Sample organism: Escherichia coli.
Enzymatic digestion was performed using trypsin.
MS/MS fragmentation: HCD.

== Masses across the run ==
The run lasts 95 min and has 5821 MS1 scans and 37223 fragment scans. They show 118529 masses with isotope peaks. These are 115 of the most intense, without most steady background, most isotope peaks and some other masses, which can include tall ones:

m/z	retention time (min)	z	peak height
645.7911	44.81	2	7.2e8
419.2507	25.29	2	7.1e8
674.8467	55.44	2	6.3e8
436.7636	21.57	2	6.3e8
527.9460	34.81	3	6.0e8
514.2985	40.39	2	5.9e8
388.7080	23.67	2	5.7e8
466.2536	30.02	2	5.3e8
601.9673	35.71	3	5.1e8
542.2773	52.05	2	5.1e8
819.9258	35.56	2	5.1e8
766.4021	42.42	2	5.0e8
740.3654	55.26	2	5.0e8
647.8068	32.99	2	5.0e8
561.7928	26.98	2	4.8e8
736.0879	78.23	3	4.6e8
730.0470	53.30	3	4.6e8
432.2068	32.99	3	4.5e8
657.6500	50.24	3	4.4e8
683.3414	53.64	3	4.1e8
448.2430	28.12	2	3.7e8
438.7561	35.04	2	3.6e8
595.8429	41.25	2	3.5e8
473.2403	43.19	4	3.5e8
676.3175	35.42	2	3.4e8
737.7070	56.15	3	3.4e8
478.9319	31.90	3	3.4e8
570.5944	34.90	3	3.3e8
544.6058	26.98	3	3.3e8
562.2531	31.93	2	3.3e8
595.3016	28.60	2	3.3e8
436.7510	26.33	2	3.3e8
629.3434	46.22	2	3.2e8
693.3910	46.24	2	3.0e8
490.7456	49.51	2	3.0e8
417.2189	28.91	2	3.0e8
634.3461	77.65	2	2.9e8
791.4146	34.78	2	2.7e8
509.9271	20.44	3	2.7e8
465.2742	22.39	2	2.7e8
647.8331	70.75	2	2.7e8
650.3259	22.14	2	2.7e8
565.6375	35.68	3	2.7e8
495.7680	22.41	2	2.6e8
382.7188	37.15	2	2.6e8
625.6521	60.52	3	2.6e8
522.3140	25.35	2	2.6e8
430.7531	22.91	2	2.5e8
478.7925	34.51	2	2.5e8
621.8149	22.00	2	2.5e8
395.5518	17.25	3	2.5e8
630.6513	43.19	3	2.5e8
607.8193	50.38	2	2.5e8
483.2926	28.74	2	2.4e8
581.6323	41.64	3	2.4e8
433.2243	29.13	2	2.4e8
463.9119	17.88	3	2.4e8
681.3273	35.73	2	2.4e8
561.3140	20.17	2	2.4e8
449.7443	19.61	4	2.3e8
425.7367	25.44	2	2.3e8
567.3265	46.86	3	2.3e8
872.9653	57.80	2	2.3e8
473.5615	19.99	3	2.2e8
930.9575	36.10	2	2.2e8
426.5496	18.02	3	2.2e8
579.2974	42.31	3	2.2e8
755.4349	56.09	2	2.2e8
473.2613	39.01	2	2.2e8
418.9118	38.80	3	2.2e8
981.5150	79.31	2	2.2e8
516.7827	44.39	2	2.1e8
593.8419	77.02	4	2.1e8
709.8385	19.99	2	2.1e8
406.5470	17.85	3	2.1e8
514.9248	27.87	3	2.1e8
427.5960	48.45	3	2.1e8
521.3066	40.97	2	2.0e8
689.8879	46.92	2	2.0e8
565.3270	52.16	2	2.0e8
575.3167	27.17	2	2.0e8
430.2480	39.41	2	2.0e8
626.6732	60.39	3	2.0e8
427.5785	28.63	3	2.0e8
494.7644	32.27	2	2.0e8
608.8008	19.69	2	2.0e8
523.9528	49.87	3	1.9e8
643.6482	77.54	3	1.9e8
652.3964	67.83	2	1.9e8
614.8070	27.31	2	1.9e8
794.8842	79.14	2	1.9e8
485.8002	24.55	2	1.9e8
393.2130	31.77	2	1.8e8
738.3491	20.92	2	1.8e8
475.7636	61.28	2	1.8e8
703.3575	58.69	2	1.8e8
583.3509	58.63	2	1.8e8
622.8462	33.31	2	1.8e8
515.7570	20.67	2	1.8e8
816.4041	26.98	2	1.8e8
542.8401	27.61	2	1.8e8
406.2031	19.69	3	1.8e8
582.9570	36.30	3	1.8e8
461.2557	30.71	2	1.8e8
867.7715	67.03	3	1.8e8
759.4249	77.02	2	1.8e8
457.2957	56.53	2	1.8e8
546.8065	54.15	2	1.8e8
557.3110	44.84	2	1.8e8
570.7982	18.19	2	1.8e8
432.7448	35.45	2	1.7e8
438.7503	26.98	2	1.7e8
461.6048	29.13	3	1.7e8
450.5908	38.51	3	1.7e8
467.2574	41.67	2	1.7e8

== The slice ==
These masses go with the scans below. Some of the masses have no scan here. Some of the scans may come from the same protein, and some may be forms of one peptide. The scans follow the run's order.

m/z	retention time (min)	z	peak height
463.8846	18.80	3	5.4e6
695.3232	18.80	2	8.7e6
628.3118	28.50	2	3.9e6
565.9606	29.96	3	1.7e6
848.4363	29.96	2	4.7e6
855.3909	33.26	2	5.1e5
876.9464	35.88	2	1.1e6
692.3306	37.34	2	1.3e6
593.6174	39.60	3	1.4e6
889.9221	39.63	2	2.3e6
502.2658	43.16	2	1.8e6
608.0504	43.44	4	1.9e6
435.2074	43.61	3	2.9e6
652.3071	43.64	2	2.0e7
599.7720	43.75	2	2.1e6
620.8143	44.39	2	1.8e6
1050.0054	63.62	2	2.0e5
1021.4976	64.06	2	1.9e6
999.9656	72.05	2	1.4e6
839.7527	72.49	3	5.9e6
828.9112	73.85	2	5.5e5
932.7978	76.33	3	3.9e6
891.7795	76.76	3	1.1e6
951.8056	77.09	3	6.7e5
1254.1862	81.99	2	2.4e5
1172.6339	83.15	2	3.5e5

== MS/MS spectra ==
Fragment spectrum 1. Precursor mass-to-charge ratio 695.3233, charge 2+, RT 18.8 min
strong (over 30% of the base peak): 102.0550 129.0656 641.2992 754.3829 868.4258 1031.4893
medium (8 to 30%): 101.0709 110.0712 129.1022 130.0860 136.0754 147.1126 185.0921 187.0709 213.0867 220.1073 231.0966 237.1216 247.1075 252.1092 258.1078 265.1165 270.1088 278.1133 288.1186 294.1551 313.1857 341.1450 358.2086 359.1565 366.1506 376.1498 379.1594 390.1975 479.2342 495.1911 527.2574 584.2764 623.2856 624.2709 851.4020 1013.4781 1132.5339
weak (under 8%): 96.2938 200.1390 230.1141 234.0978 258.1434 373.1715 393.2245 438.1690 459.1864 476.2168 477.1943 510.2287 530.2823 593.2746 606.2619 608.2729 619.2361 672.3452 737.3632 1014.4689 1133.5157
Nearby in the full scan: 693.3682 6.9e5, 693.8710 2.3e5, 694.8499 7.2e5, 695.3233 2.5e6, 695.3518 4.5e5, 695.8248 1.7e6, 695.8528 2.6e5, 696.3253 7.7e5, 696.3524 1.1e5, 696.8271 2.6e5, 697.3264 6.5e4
Possible sequences:
1. AGETYNIGGHNEK - firm
Protein: dTDP-glucose 4,6-dehydratase 1 (rfbB, P37759)
Labelled peaks: 641.30: y6 | 868.43: y8 | 102.06: imm. E | 1031.49: y9 | 129.07: b2 | 754.38: y7 | 136.08: imm. Y | 237.12: int. TY-CO | 258.11: b3 | 390.20: y3 | 110.07: imm. H | 129.10: y1-H2O | 252.11: int. HN | 187.07: int. GE | 213.09: int. ET-H2O | 584.28: y5 | 527.26: y4 | 341.15: b4-H2O | 366.15: int. GGHN | 359.16: b4 | 288.12: int. GET | 147.11: y1 | 231.10: int. ET | 270.11: int. GET-H2O | 278.11: int. YN | 624.27: y6-NH3 | 851.40: y8-NH3 | 130.09: y1-NH3 | 1132.53: y10 | 247.11: int. TY-H2O | 265.12: int. TY | 379.16: int. TYN | 101.07: a2 | 1013.48: y9-H2O | 623.29: y6-H2O | 230.11: a3 | 1014.47: y9-NH3 | 258.14: y2-H2O | 373.17: y3-NH3 | 619.24: b6-NH3 | 737.36: y7-NH3 | 438.17: int. GHNE | 510.23: y4-NH3

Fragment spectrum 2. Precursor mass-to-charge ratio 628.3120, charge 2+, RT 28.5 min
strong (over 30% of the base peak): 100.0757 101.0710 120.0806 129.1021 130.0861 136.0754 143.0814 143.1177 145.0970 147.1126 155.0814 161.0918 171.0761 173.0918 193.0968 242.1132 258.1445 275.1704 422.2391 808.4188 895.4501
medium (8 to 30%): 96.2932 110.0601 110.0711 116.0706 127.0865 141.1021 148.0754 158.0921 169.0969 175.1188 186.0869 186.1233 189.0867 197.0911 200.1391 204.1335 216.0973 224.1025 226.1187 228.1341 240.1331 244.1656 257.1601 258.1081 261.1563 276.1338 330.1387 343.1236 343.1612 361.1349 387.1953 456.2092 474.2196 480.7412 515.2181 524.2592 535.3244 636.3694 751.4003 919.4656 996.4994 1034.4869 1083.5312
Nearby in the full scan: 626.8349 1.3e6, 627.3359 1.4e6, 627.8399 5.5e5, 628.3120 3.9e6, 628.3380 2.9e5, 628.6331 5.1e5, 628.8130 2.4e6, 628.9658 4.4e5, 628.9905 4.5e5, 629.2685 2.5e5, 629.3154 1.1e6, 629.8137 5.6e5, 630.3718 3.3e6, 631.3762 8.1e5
Possible sequences:
1. ATSTSGDTLFQK - firm
Protein: Long-chain fatty acid transport protein (fadL, Q8XCN6)
Labelled peaks: 145.10: a2 | 173.09: b2 | 129.10: y1-H2O | 422.24: y3 | 895.45: y8 | 155.08: b2-H2O | 147.11: y1 | 258.14: y2-NH3 | 171.08: int. TS-H2O | 120.08: imm. F | 808.42: y7 | 161.09: int. TS-CO | 101.07: imm. Q | 275.17: y2 | 130.09: y1-NH3 | 242.11: b3-H2O | 636.37: y5 | 257.16: y2-H2O | 189.09: int. TS | 1083.53: y10 | 276.13: int. FQ | 996.50: y9 | 535.32: y4 | 343.16: b4-H2O | 361.13: int. TSGD | 751.40: y6

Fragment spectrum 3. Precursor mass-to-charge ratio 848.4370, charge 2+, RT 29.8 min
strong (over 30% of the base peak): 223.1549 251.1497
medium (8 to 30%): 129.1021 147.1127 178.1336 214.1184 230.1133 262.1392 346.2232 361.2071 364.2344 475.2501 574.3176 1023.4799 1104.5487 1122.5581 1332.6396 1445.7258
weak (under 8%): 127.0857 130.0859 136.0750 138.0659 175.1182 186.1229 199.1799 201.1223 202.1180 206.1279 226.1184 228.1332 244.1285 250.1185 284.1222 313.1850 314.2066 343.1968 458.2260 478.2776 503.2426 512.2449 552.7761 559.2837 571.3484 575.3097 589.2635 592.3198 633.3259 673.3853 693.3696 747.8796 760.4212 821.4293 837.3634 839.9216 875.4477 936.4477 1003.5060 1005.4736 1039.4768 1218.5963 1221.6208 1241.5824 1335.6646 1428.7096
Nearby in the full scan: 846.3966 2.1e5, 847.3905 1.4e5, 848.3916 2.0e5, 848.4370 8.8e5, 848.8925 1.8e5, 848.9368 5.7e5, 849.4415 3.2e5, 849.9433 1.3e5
Possible sequences:
1. HIINNTQDSVVNVDK - firm
Protein: dTDP-glucose 4,6-dehydratase 1 (rfbB, P37759)
Labelled peaks: 223.15: a2 | 251.15: b2 | 346.22: b3-H2O | 262.14: y2 | 475.25: y4 | 1445.73: y13 | 574.32: y5 | 364.23: b3 | 147.11: y1 | 129.10: y1-H2O | 214.12: int. VN | 361.21: y3 | 1332.64: y12 | 230.11: int. TQ | 1104.55: y10 | 1122.56: b10 | 1023.48: b9 | 760.42: y7 | 1005.47: b9-H2O | 936.45: b8 | 130.09: y1-NH3 | 1221.62: b11 | 478.28: b4 | 458.23: y4-NH3 | 875.45: y8 | 1218.60: y11 | 503.24: b9-H2O 2+ | 343.20: y3-H2O | 693.37: b6 | 592.32: b5 | 244.13: y2-H2O | 186.12: int. VN-CO | 839.92: precursor-NH3 2+ | 512.24: b9 2+ | 1003.51: y9 | 673.39: y6 | 1428.71: y13-NH3 | 1335.66: b12 | 313.19: int. VVN | 821.43: b7 | 552.78: y10 2+ | 228.13: int. IN | 202.12: int. TQ-CO

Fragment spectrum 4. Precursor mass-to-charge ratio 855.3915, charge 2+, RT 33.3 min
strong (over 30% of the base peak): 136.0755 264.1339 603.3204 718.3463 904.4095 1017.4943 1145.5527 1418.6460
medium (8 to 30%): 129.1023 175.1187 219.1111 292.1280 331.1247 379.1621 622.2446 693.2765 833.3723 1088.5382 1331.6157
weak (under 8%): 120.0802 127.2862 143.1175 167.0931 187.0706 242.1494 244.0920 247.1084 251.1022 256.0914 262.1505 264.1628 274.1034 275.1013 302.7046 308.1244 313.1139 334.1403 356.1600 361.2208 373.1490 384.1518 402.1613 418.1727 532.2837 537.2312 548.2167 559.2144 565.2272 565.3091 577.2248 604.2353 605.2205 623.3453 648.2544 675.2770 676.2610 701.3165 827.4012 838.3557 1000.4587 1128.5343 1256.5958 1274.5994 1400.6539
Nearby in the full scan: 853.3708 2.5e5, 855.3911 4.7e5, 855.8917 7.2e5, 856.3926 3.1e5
Possible sequences:
1. [+57.0215]-AYSGEGAIADDAGNVSR - tentative
Protein: Long-chain fatty acid transport protein (fadL, Q8XCN6), if the peptide is right
Labelled peaks: 264.13: a2 | 904.41: y9 | 603.32: y6 | 136.08: imm. Y | 1017.49: y10 | 1418.65: y15 | 1145.55: y12 | 718.35: y7 | 292.13: b2 | 833.37: y8 | 1331.62: y14 | 175.12: y1 | 331.12: int. SGEG | 379.16: b3 | 693.28: b7 | 1088.54: y11 | 622.24: b6 | 532.28: y5 | 418.17: b4-H2O | 262.15: y2 | 187.07: int. GE | 537.23: a5 | 1274.60: y13 | 565.23: b5 | 244.09: int. GEG | 251.10: int. YS | 604.24: b6-H2O | 701.32: y7-NH3 | 675.28: b7-H2O | 1256.60: y13-H2O | 242.15: int. GAI | 1128.53: y12-NH3 | 361.22: y3 | 274.10: int. SGE | 1000.46: y10-NH3 | 256.09: int. SGE-H2O | 308.12: int. YSG

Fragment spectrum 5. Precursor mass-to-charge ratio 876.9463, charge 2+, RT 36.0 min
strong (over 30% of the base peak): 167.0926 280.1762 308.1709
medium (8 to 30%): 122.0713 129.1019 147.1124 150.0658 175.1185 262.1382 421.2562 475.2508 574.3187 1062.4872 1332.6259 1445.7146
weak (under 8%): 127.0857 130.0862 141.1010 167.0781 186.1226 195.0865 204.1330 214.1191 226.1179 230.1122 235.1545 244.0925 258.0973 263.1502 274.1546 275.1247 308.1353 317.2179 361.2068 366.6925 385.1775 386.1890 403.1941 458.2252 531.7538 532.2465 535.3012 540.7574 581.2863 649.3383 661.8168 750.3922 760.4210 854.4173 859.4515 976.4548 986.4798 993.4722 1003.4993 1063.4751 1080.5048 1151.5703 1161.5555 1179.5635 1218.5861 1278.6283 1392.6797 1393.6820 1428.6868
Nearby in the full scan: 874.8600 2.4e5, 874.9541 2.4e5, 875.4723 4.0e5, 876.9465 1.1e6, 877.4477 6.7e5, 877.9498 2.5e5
Compared with scan 3, the neutral mass is about 57.02 Da heavier. Shared peaks include scan 3's y3, y4, y5, y7, y9, y11, y12 and y13. Shifted by that mass: that scan's b2 to 308.17, b3 to 421.26, b4 to 535.30, b5 to 649.34, b6 to 750.39.
Possible sequences:
1. H[+57.0215]IINNTQDSVVNVDK - fair
2. [+57.0215]-HIINNTQDSVVNVDK - speculative
Same sequence; the site is what is uncertain.
Protein: dTDP-glucose 4,6-dehydratase 1 (rfbB, P37759)
Labelled peaks for the first candidate: 167.09: a1 | 280.18: a2 | 308.17: b2 | 475.25: y4 | 262.14: y2 | 1445.71: y13 | 574.32: y5 | 421.26: b3 | 147.11: y1 | 129.10: y1-H2O | 1062.49: b9-H2O | 1332.63: y12 | 130.09: y1-NH3 | 214.12: int. VN | 361.21: y3 | 760.42: y7 | 993.47: b8 | 1179.56: b10 | 1080.50: b9 | 186.12: int. VN-CO | 1161.56: b10-H2O | 750.39: b6 | 649.34: b5 | 535.30: b4 | 1218.59: y11 | 1278.63: b11 | 1003.50: y9 | 532.25: b9-NH3 2+ | 531.75: b9-H2O 2+ | 1393.68: b12 iso1 | 1428.69: y13-NH3 | 458.23: y4-NH3 | 540.76: b9 2+ | 230.11: int. TQ | 1392.68: b12 | 986.48: y9-NH3 | 1063.48: b9-NH3 | 244.09: int. QD | 976.45: b8-NH3 | 1151.57: a10 | 581.29: b10-H2O 2+

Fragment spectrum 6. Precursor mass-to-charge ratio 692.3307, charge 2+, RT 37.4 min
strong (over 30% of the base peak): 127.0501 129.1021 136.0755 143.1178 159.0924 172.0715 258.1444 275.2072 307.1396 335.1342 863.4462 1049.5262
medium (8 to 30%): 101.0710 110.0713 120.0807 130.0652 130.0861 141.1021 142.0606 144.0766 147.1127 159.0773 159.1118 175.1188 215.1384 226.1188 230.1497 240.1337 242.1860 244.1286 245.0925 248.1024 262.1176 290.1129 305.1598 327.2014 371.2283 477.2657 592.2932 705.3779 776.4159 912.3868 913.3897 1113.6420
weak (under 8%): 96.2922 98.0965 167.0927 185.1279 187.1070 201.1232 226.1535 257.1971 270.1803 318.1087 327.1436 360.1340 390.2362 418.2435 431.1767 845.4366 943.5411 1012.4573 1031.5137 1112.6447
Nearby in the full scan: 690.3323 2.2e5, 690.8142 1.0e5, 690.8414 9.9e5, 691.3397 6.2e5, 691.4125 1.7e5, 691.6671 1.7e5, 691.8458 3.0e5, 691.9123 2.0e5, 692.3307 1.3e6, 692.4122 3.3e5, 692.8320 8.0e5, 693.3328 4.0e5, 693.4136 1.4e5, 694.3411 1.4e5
Possible sequences:
1. [+57.0215]-NYWSALDSDKK - good
Protein: dTDP-glucose 4,6-dehydratase 1 (rfbB, P37759)
Labelled peaks: 307.14: a2 | 136.08: imm. Y | 129.10: y1-H2O | 863.45: y8 | 159.09: imm. W | 172.07: b1 | 1049.53: y9 | 335.13: b2 | 275.21: y2 | 144.08: a1 | 477.27: y4 | 147.11: y1 | 776.42: y7 | 592.29: y5 | 130.09: y1-NH3 | 705.38: y6 | 159.08: int. SA | 244.13: int. DK | 1031.51: y9-H2O | 318.11: b2-NH3 | 390.24: y3 | 257.20: y2-H2O | 845.44: y8-H2O | 185.13: int. AL | 431.18: int. LDSD

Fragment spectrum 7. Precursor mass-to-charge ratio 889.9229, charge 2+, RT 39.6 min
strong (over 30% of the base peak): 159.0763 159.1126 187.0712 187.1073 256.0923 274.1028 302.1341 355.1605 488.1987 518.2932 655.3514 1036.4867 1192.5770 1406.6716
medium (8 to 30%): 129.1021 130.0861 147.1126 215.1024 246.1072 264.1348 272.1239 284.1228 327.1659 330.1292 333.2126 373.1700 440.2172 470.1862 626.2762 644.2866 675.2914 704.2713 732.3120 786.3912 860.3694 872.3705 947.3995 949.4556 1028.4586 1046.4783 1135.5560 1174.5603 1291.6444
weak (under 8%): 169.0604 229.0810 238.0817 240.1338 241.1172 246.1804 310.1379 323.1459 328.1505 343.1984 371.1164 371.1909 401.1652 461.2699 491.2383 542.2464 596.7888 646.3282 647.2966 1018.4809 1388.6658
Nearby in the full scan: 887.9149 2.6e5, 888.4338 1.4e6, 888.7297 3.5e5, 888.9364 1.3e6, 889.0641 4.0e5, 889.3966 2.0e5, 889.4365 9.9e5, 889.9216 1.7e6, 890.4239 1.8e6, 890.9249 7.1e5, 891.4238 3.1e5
Possible sequences:
1. DASVDVGVSYMHGQSVK - firm
Protein: Long-chain fatty acid transport protein (fadL, Q8XCN6)
Labelled peaks: 1192.58: y11 | 256.09: b3-H2O | 274.10: b3 | 302.13: int. SVD | 1036.49: y9 | 187.07: b2 | 518.29: y5 | 655.35: y6 | 355.16: b4-H2O | 187.11: int. SV | 159.08: a2 | 1406.67: y13 | 488.20: b5 | 159.11: int. SV-CO | 470.19: b5-H2O | 1291.64: y12 | 786.39: y7 | 949.46: y8 | 147.11: y1 | 215.10: int. VD | 373.17: b4 | 129.10: y1-H2O | 1135.56: y10 | 272.12: int. DVG | 130.09: y1-NH3 | 333.21: y3 | 246.11: a3 | 284.12: int. SVD-H2O | 1174.56: y11-H2O | 626.28: b7-H2O | 644.29: b7 | 371.19: int. VDVG | 646.33: y12 2+ | 596.79: y11 2+ | 343.20: int. VGVS | 323.15: int. HGQ | 246.18: y2 | 1388.67: y13-H2O | 461.27: y4 | 1018.48: y9-H2O | 169.06: b2-H2O

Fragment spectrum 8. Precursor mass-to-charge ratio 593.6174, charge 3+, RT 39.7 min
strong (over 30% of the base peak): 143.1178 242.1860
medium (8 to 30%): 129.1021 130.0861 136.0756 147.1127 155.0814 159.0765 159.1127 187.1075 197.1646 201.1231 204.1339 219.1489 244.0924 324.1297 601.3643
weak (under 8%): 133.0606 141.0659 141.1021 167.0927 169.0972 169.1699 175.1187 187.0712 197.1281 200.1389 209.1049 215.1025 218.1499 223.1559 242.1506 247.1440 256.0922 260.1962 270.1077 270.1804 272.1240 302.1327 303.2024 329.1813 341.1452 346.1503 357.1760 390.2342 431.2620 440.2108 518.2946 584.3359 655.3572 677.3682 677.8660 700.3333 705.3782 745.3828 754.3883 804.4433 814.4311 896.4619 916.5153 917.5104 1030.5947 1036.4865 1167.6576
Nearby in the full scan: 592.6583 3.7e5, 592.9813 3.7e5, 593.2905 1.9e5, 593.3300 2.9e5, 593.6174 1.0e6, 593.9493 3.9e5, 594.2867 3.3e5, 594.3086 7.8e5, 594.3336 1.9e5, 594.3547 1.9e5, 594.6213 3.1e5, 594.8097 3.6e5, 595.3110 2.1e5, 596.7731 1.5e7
The same neutral mass as scan 7, at another charge and at about the same time. The peaks in common include that scan's b2, y1, y5, y6 and y9.
Possible sequences:
1. DASVDVGVSYMHGQSVK - good
Protein: Long-chain fatty acid transport protein (fadL, Q8XCN6)
Labelled peaks: 129.10: y1-H2O | 147.11: y1 | 136.08: imm. Y | 159.08: a2 | 130.09: y1-NH3 | 187.07: b2 | 256.09: b3-H2O | 1036.49: y9 | 518.29: y5 | 655.36: y6

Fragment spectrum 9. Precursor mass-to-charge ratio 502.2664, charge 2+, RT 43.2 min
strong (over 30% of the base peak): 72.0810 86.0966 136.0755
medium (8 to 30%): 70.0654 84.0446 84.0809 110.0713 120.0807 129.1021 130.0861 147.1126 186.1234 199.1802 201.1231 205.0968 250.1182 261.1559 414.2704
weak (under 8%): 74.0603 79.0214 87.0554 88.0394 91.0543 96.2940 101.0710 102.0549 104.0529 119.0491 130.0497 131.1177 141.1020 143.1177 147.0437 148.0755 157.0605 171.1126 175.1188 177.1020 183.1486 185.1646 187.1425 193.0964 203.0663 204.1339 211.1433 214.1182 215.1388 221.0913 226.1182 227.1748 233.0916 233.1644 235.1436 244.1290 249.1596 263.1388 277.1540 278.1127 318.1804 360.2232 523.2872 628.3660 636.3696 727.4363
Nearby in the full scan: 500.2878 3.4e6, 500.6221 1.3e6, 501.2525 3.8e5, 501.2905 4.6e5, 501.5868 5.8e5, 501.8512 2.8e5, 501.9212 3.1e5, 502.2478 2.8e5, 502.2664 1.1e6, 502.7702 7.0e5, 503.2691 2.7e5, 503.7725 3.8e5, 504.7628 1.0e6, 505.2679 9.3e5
Possible sequences:
1. YGFIYVNK - firm
Protein: 6-phospho-beta-glucosidase BglA (bglA, Q46829)
Labelled peaks: 86.10: imm. L/I | 136.08: imm. Y | 72.08: imm. V | 120.08: imm. F | 129.10: y1-H2O | 84.08: imm. K-NH3 | 261.16: y2 | 147.11: y1 | 130.09: y1-NH3 | 205.10: int. GF | 186.12: int. VN-CO | 235.14: int. YV-CO | 221.09: b2 | 318.18: int. GFI | 523.29: y4 | 360.22: y3 | 193.10: a2 | 277.15: int. IY | 263.14: int. YV | 87.06: imm. N | 244.13: y2-NH3 | 249.16: int. IY-CO | 177.10: int. GF-CO | 636.37: y5 | 214.12: int. VN

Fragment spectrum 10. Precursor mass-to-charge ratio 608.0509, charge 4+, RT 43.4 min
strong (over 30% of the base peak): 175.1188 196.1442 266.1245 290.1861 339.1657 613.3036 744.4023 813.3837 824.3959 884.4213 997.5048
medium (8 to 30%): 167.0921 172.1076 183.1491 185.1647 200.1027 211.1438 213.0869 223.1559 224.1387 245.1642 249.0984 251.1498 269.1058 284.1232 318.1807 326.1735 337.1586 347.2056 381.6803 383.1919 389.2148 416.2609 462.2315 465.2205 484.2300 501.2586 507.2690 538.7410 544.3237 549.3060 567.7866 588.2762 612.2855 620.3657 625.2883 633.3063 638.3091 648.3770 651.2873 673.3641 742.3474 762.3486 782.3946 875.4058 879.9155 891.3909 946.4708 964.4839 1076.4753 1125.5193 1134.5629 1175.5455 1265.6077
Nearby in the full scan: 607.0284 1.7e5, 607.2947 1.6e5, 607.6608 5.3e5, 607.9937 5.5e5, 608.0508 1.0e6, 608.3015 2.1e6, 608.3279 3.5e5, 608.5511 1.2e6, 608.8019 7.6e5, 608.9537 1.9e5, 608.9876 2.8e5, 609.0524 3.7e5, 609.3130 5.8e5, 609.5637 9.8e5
Possible sequences:
1. [+57.0215]-IFAQHQPDAVMHLAAESHVDR - fair
Protein: dTDP-glucose 4,6-dehydratase 1 (rfbB, P37759), if the peptide is right
Labelled peaks: 884.42: y8 | 175.12: y1 | 997.50: y9 | 290.19: a2 | 813.38: y7 | 266.12: int. QH | 613.30: y5 | 824.40: y15 2+ | 389.21: b3 | 1134.56: y10 | 251.15: int. HL | 284.12: int. PDA | 172.11: int. AQ-CO | 465.22: int. AQHQ | 742.35: y6 | 213.09: int. PD | 318.18: b2 | 567.79: y10 2+ | 269.11: int. MH | 223.16: int. HL-CO | 383.19: int. PDAV | 1265.61: y11 | 638.31: y17 3+ | 337.16: int. AQH | 200.10: int. AQ | 633.31: y11 2+ | 782.39: b6 | 879.92: y16-NH3 2+ | 651.29: int. PDAVMH | 484.23: int. FAQH

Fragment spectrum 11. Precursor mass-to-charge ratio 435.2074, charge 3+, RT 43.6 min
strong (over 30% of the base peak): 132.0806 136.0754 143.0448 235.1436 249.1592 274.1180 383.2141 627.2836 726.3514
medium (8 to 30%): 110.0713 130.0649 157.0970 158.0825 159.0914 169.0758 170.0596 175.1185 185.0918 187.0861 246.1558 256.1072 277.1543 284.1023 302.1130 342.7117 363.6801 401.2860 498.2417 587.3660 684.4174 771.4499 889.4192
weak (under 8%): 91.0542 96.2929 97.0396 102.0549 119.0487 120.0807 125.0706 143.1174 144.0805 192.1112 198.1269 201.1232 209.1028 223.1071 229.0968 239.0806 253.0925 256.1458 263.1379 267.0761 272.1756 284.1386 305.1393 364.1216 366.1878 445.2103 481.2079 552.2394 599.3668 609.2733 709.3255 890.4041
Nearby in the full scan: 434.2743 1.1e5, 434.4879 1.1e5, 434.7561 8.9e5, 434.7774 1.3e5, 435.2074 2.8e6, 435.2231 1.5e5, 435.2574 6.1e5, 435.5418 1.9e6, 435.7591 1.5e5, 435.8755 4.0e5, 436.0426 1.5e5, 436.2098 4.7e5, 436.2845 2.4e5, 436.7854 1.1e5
Possible sequences:
1. DWLYVEDHAR - firm
Protein: dTDP-glucose 4,6-dehydratase 1 (rfbB, P37759) (or a close relative)
Labelled peaks: 136.08: imm. Y | 274.12: a2 | 383.21: y3 | 627.28: y5 | 249.16: int. LY-CO | 726.35: y6 | 235.14: int. YV-CO | 175.12: y1 | 498.24: y4 | 302.11: b2 | 284.10: b2-H2O | 159.09: imm. W | 277.15: int. LY | 110.07: imm. H | 363.68: y6 2+ | 889.42: y7 | 246.16: y2 | 305.14: y5-H2O 2+ | 445.21: y7 2+ | 609.27: y5-H2O | 263.14: int. YV | 366.19: y3-NH3 | 709.33: y6-NH3 | 253.09: int. DH | 102.05: imm. E | 192.11: y3 2+ | 209.10: int. HA

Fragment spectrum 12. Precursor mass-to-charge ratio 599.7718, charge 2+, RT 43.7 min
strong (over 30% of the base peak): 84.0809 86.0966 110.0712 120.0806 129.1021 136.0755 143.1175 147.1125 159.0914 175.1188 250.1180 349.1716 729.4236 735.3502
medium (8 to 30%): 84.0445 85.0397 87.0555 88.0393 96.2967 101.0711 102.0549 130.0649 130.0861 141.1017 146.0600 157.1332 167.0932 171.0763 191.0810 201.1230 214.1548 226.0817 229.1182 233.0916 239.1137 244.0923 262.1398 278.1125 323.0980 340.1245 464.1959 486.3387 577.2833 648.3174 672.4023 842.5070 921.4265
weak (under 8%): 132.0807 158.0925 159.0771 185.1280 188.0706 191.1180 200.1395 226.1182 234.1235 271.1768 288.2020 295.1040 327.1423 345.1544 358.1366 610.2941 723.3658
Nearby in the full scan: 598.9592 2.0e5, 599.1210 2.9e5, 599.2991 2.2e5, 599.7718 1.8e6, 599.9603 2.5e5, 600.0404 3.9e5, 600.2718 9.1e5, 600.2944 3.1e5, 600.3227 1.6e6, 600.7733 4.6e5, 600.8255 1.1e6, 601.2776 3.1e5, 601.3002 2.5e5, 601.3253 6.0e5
Possible sequences:
1. NYWSALDSDK - firm
Protein: dTDP-glucose 4,6-dehydratase 1 (rfbB, P37759)
Labelled peaks: 250.12: a2 | 136.08: imm. Y | 86.10: imm. L/I | 159.09: imm. W | 129.10: y1-H2O | 735.35: b6 | 84.08: imm. K-NH3 | 147.11: y1 | 349.17: y3 | 464.20: b3 | 130.09: y1-NH3 | 921.43: y8 | 88.04: imm. D | 201.12: int. LD-CO | 648.32: y6 | 262.14: y2 | 87.06: a1 | 278.11: b2 | 229.12: int. LD | 577.28: y5 | 157.13: int. AL-CO | 185.13: int. AL | 327.14: int. WSA-H2O | 345.15: int. WSA | 159.08: int. SA
Likely co-fragmented peptide: ENNLGADVVLR [z=2] - 175.12: y1 | 244.09: b2 | 288.20: y2 | 358.14: b3 | 486.34: y4 | 672.40: y6 | 729.42: y7 | 842.51: y8

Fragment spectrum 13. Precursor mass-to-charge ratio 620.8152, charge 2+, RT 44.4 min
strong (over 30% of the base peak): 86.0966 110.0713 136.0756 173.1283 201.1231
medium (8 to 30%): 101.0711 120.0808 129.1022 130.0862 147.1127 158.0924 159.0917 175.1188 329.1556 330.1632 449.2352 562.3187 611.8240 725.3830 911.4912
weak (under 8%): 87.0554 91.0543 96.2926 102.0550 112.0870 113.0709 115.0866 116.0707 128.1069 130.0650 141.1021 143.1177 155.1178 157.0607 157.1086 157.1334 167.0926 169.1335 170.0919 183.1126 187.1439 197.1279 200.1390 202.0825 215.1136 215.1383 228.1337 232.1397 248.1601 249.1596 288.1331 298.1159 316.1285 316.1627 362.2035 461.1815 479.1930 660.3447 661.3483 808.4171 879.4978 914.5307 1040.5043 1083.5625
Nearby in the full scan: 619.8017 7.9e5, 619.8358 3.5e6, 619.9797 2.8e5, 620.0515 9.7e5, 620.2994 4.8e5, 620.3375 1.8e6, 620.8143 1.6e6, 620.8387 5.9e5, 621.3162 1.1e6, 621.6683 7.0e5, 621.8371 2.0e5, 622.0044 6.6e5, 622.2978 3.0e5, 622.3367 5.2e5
Possible sequences:
1. TVEWYLSNTK - firm
Protein: dTDP-glucose 4,6-dehydratase 1 (rfbB, P37759)
Labelled peaks: 173.13: a2 | 136.08: imm. Y | 86.10: imm. L/I | 201.12: b2 | 129.10: y1-H2O | 449.24: y4 | 147.11: y1 | 725.38: y6 | 562.32: y5 | 159.09: imm. W | 130.09: y1-NH3 | 330.16: b3 | 316.13: int. EW | 102.06: imm. E | 1040.50: y8 | 248.16: y2 | 362.20: y3 | 288.13: int. EW-CO | 183.11: b2-H2O | 298.12: int. EW-H2O | 87.06: imm. N | 461.18: int. EWY-H2O | 202.08: int. SN | 479.19: int. EWY

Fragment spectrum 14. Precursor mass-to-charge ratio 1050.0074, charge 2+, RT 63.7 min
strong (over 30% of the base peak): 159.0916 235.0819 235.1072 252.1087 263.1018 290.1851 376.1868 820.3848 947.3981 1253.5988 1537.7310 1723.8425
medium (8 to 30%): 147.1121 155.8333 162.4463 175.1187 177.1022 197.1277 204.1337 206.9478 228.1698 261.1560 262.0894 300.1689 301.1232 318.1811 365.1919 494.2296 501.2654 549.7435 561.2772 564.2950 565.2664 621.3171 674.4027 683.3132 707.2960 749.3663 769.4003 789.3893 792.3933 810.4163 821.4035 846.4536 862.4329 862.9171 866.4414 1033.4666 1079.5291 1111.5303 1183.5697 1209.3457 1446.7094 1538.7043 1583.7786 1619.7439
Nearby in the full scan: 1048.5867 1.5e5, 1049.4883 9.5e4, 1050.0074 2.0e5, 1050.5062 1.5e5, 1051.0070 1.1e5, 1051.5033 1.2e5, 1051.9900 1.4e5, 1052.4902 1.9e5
Possible sequences:
1. DFLWGGAVAAH[+57.0215]QVEGGWNK - fair
Protein: 6-phospho-beta-glucosidase BglA (bglA, Q46829), if the peptide is right
Labelled peaks: 263.10: b2 | 159.09: imm. W | 235.11: a2 | 376.19: b3 | 1253.60: y11 | 1537.73: y15 | 1723.84: y16 | 261.16: y2 | 1111.53: y9 | 147.11: y1 | 789.39: y7 | 862.43: y16 2+ | 561.28: y5

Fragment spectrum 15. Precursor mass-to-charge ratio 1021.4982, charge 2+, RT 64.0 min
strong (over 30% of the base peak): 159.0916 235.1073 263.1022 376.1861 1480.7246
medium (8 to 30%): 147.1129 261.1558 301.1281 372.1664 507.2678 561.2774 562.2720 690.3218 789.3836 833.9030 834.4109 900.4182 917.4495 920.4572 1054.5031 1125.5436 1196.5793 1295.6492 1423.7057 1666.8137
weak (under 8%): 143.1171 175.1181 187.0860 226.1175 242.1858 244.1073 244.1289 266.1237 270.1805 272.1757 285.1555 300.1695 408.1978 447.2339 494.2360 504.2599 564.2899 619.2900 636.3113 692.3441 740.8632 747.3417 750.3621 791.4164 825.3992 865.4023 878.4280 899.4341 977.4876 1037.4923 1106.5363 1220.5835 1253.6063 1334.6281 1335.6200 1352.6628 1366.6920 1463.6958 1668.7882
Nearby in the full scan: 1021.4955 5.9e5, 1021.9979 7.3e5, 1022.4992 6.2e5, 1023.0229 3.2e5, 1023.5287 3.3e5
Possible sequences:
1. DFLWGGAVAAHQVEGGWNK - firm
Protein: 6-phospho-beta-glucosidase BglA (bglA, Q46829)
Labelled peaks: 263.10: b2 | 235.11: a2 | 159.09: imm. W | 1480.72: y15 | 376.19: b3 | 1196.58: y11 | 561.28: y5 | 1054.50: y9 | 261.16: y2 | 1125.54: b11 | 789.38: y7 | 1295.65: y12 | 917.45: b9 | 690.32: y6 | 1666.81: y16 | 301.13: int. WN | 834.41: y16 2+ iso1 | 1423.71: y14 | 900.42: y8-NH3 | 562.27: b4 | 372.17: int. WGGA | 833.90: y16 2+ | 147.11: y1 | 244.13: y2-NH3 | 747.34: b7 | 740.86: y15 2+ | 619.29: b5 | 408.20: int. AAHQ | 447.23: y3 | 285.16: int. GGAV | 300.17: int. LW | 825.40: y16-NH3 2+ | 504.26: y4 | 244.11: int. WG | 1463.70: b14-H2O | 494.24: int. HQVE | 899.43: b9-H2O | 272.18: int. LW-CO | 266.12: int. HQ | 1352.66: b13 | 1253.61: b12 | 1366.69: y13

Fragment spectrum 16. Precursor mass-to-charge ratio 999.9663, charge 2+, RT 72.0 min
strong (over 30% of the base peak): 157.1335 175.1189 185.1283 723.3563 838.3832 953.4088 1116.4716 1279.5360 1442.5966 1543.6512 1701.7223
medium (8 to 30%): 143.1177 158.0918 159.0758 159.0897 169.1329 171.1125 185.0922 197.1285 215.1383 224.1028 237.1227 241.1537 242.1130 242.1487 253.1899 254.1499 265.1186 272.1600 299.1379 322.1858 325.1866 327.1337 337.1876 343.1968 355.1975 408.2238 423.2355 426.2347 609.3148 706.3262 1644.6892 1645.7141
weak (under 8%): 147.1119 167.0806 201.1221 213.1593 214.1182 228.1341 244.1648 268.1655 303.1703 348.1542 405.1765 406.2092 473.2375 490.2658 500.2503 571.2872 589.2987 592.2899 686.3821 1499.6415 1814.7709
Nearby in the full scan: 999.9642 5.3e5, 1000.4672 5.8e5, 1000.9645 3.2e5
Possible sequences:
1. IALGTTYYYDDNWTFR - firm
Protein: Long-chain fatty acid transport protein (fadL, Q8XCN6)
Labelled peaks: 723.36: y5 | 1279.54: y9 | 1116.47: y8 | 185.13: b2 | 838.38: y6 | 1442.60: y10 | 157.13: a2 | 953.41: y7 | 175.12: y1 | 1543.65: y11 | 1701.72: y13 | 254.15: int. LGT-H2O | 423.24: y3 | 609.31: y4 | 242.15: int. ALG | 1644.69: y12 | 237.12: int. TY-CO | 322.19: y2 | 343.20: int. ALGT | 272.16: int. LGT | 265.12: int. TY | 299.14: int. YY-CO | 143.12: int. LG-CO | 159.09: imm. W | 171.11: int. LG | 327.13: int. YY | 159.08: int. GT | 158.09: y1-NH3 | 706.33: y5-NH3 | 592.29: y4-NH3 | 406.21: y3-NH3

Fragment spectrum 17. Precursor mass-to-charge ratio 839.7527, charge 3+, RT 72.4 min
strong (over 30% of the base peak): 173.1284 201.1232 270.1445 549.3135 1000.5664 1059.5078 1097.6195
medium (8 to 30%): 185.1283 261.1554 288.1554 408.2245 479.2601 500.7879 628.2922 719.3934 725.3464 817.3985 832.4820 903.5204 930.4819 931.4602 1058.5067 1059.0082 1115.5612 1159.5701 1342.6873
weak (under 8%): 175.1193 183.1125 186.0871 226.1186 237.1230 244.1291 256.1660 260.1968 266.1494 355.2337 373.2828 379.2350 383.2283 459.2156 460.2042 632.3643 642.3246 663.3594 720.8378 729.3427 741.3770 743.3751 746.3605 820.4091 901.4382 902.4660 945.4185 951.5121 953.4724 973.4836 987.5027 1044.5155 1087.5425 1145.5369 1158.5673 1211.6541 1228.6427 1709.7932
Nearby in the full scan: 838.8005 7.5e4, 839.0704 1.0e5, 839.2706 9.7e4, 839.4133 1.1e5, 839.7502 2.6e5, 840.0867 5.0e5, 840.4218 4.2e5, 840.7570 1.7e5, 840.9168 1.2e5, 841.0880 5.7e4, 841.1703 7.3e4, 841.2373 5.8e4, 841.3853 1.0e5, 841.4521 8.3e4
Possible sequences:
1. SISIPDQDRFWLSAGTTYAFNK - firm
Protein: Long-chain fatty acid transport protein (fadL, Q8XCN6)
Labelled peaks: 173.13: a2 | 270.14: b3-H2O | 1059.51: y10 | 201.12: b2 | 288.16: b3 | 1059.01: y18 2+ | 261.16: y2 | 408.22: y3 | 1159.57: b10 | 479.26: y4 | 244.13: y2-NH3 | 901.44: y8 | 642.32: y5 | 743.38: y6 | 383.23: b4-H2O | 183.11: b2-H2O | 741.38: b7

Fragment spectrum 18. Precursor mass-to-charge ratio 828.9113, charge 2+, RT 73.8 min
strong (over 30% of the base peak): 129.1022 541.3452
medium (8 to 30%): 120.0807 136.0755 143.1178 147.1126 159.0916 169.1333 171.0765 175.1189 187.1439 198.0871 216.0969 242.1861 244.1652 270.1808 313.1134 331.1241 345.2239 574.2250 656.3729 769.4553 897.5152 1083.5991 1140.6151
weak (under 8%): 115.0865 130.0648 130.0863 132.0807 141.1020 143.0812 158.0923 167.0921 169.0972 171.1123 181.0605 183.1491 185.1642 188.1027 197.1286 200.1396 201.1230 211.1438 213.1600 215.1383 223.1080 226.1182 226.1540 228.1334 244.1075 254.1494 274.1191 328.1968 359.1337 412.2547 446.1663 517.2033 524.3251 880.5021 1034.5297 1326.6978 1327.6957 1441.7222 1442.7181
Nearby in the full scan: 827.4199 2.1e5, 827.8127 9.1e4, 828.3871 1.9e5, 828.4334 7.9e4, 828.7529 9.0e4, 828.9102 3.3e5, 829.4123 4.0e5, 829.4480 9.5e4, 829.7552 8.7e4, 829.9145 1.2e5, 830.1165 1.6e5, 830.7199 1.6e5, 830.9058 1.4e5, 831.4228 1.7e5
Possible sequences:
1. [+57.0215]-ASDWGWQIDPVGLR - fair
Protein: 6-phospho-beta-glucosidase BglA (bglA, Q46829), if the peptide is right
Labelled peaks: 541.35: y5 | 159.09: imm. W | 175.12: y1 | 331.12: b3 | 897.52: y8 | 1140.62: y10 | 574.23: b5 | 656.37: y6 | 198.09: b2-H2O | 313.11: b3-H2O | 769.46: y7 | 143.12: int. GL-CO | 216.10: b2 | 169.13: int. PV-CO | 345.22: y3 | 1083.60: y9 | 270.18: int. VGL | 197.13: int. PV | 1327.70: y11 iso1 | 158.09: y1-NH3 | 254.15: int. PVG | 1326.70: y11 | 171.11: int. GL | 517.20: b4 | 188.10: a2 | 446.17: int. SDWG | 1442.72: y12 iso1 | 328.20: y3-NH3 | 244.11: int. WG | 359.13: int. DWG | 1441.72: y12

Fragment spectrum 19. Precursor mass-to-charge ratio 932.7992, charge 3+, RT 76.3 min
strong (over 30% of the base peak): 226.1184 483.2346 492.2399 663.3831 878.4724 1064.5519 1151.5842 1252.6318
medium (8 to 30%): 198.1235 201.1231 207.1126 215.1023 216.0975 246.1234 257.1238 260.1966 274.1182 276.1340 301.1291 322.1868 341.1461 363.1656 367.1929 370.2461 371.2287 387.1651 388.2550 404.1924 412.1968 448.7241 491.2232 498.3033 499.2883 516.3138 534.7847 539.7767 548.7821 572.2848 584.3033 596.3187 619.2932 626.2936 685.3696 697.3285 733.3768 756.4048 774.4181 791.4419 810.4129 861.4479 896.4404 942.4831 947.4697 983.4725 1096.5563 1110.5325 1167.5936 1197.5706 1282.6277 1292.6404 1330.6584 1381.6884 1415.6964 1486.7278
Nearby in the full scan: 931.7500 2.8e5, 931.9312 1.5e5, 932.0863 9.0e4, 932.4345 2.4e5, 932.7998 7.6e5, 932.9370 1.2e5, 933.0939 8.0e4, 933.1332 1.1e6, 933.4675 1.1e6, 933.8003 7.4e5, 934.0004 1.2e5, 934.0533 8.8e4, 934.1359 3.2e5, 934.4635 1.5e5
Possible sequences:
1. VDPQWAIHYSLAYTSWSQFQQLK - firm
Protein: Long-chain fatty acid transport protein (fadL, Q8XCN6)
Labelled peaks: 878.47: y7 | 226.12: int. PQ | 483.23: int. PQWA | 663.38: y5 | 1151.58: y9 | 1064.55: y8 | 1252.63: y10 | 791.44: y6 | 388.26: y3 | 404.19: int. QFQ | 499.29: y4-NH3 | 516.31: y4 | 733.38: int. PQWAIH | 371.23: y3-NH3 | 596.32: int. PQWAI | 216.10: int. SQ | 276.13: int. QF | 412.20: int. PQW | 260.20: y2 | 370.25: y3-H2O | 1381.69: b12 | 274.12: int. SW | 774.42: y6-NH3 | 215.10: b2 | 1415.70: y11 | 301.13: int. HY | 246.12: int. SW-CO | 498.30: y4-H2O | 697.33: b6 | 1197.57: b10 | 198.12: int. PQ-CO | 257.12: int. QQ | 947.47: b8 | 322.19: int. AIH | 1110.53: b9 | 201.12: int. SL | 861.45: y7-NH3 | 810.41: b7 | 1292.64: b11-H2O | 341.15: int. DPQ | 491.22: int. SQFQ | 1282.63: y21-H2O 2+ | 1486.73: y12 | 363.17: int. SQF | 626.29: b5

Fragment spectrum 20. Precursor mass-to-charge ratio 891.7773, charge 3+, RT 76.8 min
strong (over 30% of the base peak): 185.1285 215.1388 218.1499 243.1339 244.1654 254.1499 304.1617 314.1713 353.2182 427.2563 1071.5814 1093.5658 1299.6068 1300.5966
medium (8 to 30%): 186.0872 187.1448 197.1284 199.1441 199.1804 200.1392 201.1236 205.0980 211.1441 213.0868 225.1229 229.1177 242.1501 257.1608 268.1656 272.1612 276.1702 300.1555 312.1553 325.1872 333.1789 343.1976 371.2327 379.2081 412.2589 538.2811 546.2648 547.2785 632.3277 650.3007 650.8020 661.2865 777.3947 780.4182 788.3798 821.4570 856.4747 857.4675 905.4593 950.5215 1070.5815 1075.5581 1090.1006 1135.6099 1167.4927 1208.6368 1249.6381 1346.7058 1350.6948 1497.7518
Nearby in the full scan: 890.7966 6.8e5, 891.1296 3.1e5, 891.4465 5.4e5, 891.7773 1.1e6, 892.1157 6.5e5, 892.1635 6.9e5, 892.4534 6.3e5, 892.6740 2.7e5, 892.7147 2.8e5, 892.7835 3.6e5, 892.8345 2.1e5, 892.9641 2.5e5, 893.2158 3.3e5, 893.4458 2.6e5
Possible sequences:
1. [+57.0215]-IAHLNGNQWGFGWNAGILYELDK - speculative
2. IAH[+57.0215]LNGNQWGFGWNAGILYELDK - speculative
Same sequence; the site is what is uncertain.
Protein: Long-chain fatty acid transport protein (fadL, Q8XCN6), if the peptide is right
Labelled peaks for the first candidate: 905.46: b8 | 546.26: b9 2+ | 242.15: b2 | 950.52: y8 | 379.21: b3 | 780.42: y6 | 777.39: b7 | 1135.61: y10 | 650.30: y5-NH3

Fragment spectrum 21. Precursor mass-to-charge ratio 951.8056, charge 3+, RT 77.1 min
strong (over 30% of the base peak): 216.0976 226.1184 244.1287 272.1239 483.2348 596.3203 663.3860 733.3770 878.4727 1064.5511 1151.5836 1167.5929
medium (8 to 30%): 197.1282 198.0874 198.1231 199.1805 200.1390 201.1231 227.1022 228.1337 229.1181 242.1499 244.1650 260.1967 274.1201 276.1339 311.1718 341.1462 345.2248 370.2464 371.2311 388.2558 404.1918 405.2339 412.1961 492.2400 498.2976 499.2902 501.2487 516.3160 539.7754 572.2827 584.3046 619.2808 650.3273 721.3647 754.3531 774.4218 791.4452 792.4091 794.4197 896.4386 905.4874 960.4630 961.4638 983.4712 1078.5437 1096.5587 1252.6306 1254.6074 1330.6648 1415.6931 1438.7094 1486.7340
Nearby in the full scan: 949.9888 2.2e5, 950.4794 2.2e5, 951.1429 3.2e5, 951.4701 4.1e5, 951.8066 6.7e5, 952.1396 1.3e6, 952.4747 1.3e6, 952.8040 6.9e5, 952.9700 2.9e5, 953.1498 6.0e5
Relative to scan 19, this peptide measures about 57.02 Da heavier. Recurring here: scan 19's y5, y6, y7, y8, y9, y10, y11 and y12. Shifted by that mass: scan 19's b2 to 272.12, b6 to 754.35, b12 to 1438.71.
Possible sequences:
1. [+57.0215]-VDPQWAIHYSLAYTSWSQFQQLK - fair
Protein: Long-chain fatty acid transport protein (fadL, Q8XCN6), if the peptide is right
Labelled peaks: 272.12: b2 | 878.47: y7 | 483.23: int. PQWA | 244.13: a2 | 663.39: y5 | 1064.55: y8 | 1151.58: y9 | 733.38: int. PQWAIH | 596.32: int. PQWAI | 1252.63: y10 | 412.20: int. PQW | 499.29: y4-NH3 | 516.32: y4 | 1415.69: y11 | 404.19: int. QFQ | 388.26: y3 | 371.23: y3-NH3 | 260.20: y2 | 791.45: y6 | 501.25: int. IHYS | 370.25: y3-H2O | 774.42: y6-NH3 | 619.28: b10-NH3 2+ | 754.35: b6 | 1486.73: y12 | 341.15: int. DPQ | 1438.71: b12

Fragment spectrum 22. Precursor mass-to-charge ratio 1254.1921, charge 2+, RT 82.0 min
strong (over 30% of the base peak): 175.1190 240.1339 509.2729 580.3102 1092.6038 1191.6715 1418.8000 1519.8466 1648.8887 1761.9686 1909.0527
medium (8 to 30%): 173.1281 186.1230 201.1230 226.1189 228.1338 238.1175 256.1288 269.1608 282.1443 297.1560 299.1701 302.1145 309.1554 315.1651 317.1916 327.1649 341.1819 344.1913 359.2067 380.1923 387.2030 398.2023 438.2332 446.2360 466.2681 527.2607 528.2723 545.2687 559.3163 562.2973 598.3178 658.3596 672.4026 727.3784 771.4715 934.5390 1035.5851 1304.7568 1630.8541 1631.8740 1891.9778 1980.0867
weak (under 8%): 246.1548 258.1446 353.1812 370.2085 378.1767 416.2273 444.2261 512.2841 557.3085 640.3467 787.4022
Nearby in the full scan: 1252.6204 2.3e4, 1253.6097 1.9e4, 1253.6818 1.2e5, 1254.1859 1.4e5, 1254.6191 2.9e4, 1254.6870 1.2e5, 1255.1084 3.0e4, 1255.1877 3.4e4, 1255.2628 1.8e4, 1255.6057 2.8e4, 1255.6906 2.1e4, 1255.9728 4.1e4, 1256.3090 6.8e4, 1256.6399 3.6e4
Possible sequences:
1. SITGPAAFIETNIVGTYVLLEAAR selected as M+1 - good
Protein: dTDP-glucose 4,6-dehydratase 1 (rfbB, P37759)
Labelled peaks: 1648.89: y15 | 1191.67: y11 | 1092.60: y10 | 1761.97: y16 | 1909.05: y17 | 1519.85: y14 | 1418.80: y13 | 240.13: int. PAA | 175.12: y1 | 509.27: b6-H2O | 580.31: b7-H2O | 317.19: y3 | 1980.09: y18 | 1304.76: y12 | 672.40: y6 | 446.24: y4 | 559.32: y5 | 327.16: int. TGPA | 387.20: int. PAAF | 1631.87: y15-NH3 | 173.13: a2 | 226.12: int. GPA | 934.54: y8 | 727.38: b8-H2O | 341.18: b4-H2O | 297.16: int. GPAA | 256.13: int. TGP | 771.47: y7 | 438.23: b5-H2O | 238.12: int. TGP-H2O | 201.12: b2 | 1035.59: y9 | 598.32: b7 | 228.13: int. NI | 246.15: y2 | 258.14: int. VGT

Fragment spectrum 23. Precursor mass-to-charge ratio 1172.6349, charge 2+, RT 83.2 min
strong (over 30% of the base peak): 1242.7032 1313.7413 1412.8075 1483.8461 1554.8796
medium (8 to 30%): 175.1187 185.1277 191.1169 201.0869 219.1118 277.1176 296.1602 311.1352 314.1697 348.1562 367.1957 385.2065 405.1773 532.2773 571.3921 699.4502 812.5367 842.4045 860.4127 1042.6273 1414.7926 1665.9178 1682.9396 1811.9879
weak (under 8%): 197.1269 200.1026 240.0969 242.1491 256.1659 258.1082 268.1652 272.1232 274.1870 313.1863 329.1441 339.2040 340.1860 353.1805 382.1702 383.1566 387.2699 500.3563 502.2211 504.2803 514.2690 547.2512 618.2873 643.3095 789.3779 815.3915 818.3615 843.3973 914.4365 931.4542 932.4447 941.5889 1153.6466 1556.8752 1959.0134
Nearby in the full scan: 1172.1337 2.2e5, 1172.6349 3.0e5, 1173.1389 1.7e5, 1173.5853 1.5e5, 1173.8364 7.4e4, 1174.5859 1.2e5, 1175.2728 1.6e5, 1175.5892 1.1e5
Possible sequences:
1. EALAFEQAAVAAETELQALLVR selected as M+1 - firm
Protein: tRNA pseudouridine synthase D (truD, Q8X7Y6)
Labelled peaks: 1313.74: y12 | 1483.85: y14 | 1242.70: y11 | 1412.81: y13 | 1554.88: y15 | 1042.63: y9 | 175.12: y1 | 201.09: b2 | 296.16: b3-H2O | 367.20: b4-H2O | 277.12: int. FE | 1682.94: y16 | 314.17: b3 | 348.16: int. AFE | 385.21: b4 | 1811.99: y17 | 812.54: y7 | 699.45: y6 | 405.18: int. FEQ | 571.39: y5 | 219.11: int. AF | 191.12: int. AF-CO | 311.14: int. EQA-H2O | 860.41: b8 | 532.28: b5 | 842.40: b8-H2O | 185.13: int. AL | 1665.92: y16-NH3 | 643.31: b6-H2O | 387.27: y3 | 329.14: int. EQA | 514.27: b5-H2O | 500.36: y4 | 200.10: int. QA | 274.19: y2 | 789.38: b7 | 258.11: int. EQ | 272.12: int. AAE | 931.45: b9 | 242.15: int. LQ | 240.10: int. EQ-H2O | 504.28: a5 | 1153.65: y10-H2O | 256.17: int. ALA | 313.19: int. LQA

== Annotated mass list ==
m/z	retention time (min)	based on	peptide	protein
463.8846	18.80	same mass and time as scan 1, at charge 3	AGETYNIGGHNEK	rfbB
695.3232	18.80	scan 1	AGETYNIGGHNEK	rfbB
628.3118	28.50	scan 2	ATSTSGDTLFQK	fadL
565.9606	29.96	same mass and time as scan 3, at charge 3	HIINNTQDSVVNVDK	rfbB
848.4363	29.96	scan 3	HIINNTQDSVVNVDK	rfbB
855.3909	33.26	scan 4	[+57.0215]-AYSGEGAIADDAGNVSR (only a guess)	fadL, if the peptide is right
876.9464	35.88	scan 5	H[+57.0215]IINNTQDSVVNVDK (site uncertain)	rfbB
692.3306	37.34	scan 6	[+57.0215]-NYWSALDSDKK	rfbB
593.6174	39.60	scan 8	DASVDVGVSYMHGQSVK	fadL
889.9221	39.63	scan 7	DASVDVGVSYMHGQSVK	fadL
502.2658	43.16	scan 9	YGFIYVNK	bglA
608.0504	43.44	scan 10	[+57.0215]-IFAQHQPDAVMHLAAESHVDR (uncertain)	rfbB, if the peptide is right
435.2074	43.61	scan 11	DWLYVEDHAR	rfbB (or a close relative)
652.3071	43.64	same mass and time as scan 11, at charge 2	DWLYVEDHAR	rfbB (or a close relative)
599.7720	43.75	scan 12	NYWSALDSDK	rfbB
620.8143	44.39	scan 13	TVEWYLSNTK	rfbB
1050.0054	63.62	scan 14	DFLWGGAVAAH[+57.0215]QVEGGWNK (uncertain)	bglA, if the peptide is right
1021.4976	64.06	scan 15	DFLWGGAVAAHQVEGGWNK	bglA
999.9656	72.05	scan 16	IALGTTYYYDDNWTFR	fadL
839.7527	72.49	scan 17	SISIPDQDRFWLSAGTTYAFNK	fadL
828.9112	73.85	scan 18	[+57.0215]-ASDWGWQIDPVGLR (uncertain)	bglA, if the peptide is right
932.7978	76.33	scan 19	VDPQWAIHYSLAYTSWSQFQQLK	fadL
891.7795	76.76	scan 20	[+57.0215]-IAHLNGNQWGFGWNAGILYELDK (only a guess)	fadL, if the peptide is right
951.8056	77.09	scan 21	[+57.0215]-VDPQWAIHYSLAYTSWSQFQQLK (uncertain)	fadL, if the peptide is right
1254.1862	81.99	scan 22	SITGPAAFIETNIVGTYVLLEAAR selected as M+1	rfbB
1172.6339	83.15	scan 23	EALAFEQAAVAAETELQALLVR selected as M+1	truD

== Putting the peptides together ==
- Scans 1, 3, 5, 6, 11, 12, 13 and 22: 7 peptides of dTDP-glucose 4,6-dehydratase 1 (rfbB, P37759). These scans cover residues 19-33, 89-123, 232-241, 252-264 and 330-339 of its 361 residues. 1 of the peptides could also come from a close relative. Scan 10 may belong here too.
- Scans 2, 7, 8, 16, 17 and 19: 5 peptides of Long-chain fatty acid transport protein (fadL, Q8XCN6). These scans cover residues 308-342, 352-367 and 383-421 of its 446 residues. Scans 4, 20 and 21 may belong here too.
- Scans 9 and 15: 2 peptides of 6-phospho-beta-glucosidase BglA (bglA, Q46829). These scans cover residues 11-29 and 442-449 of its 479 residues. Scans 14 and 18 may belong here too.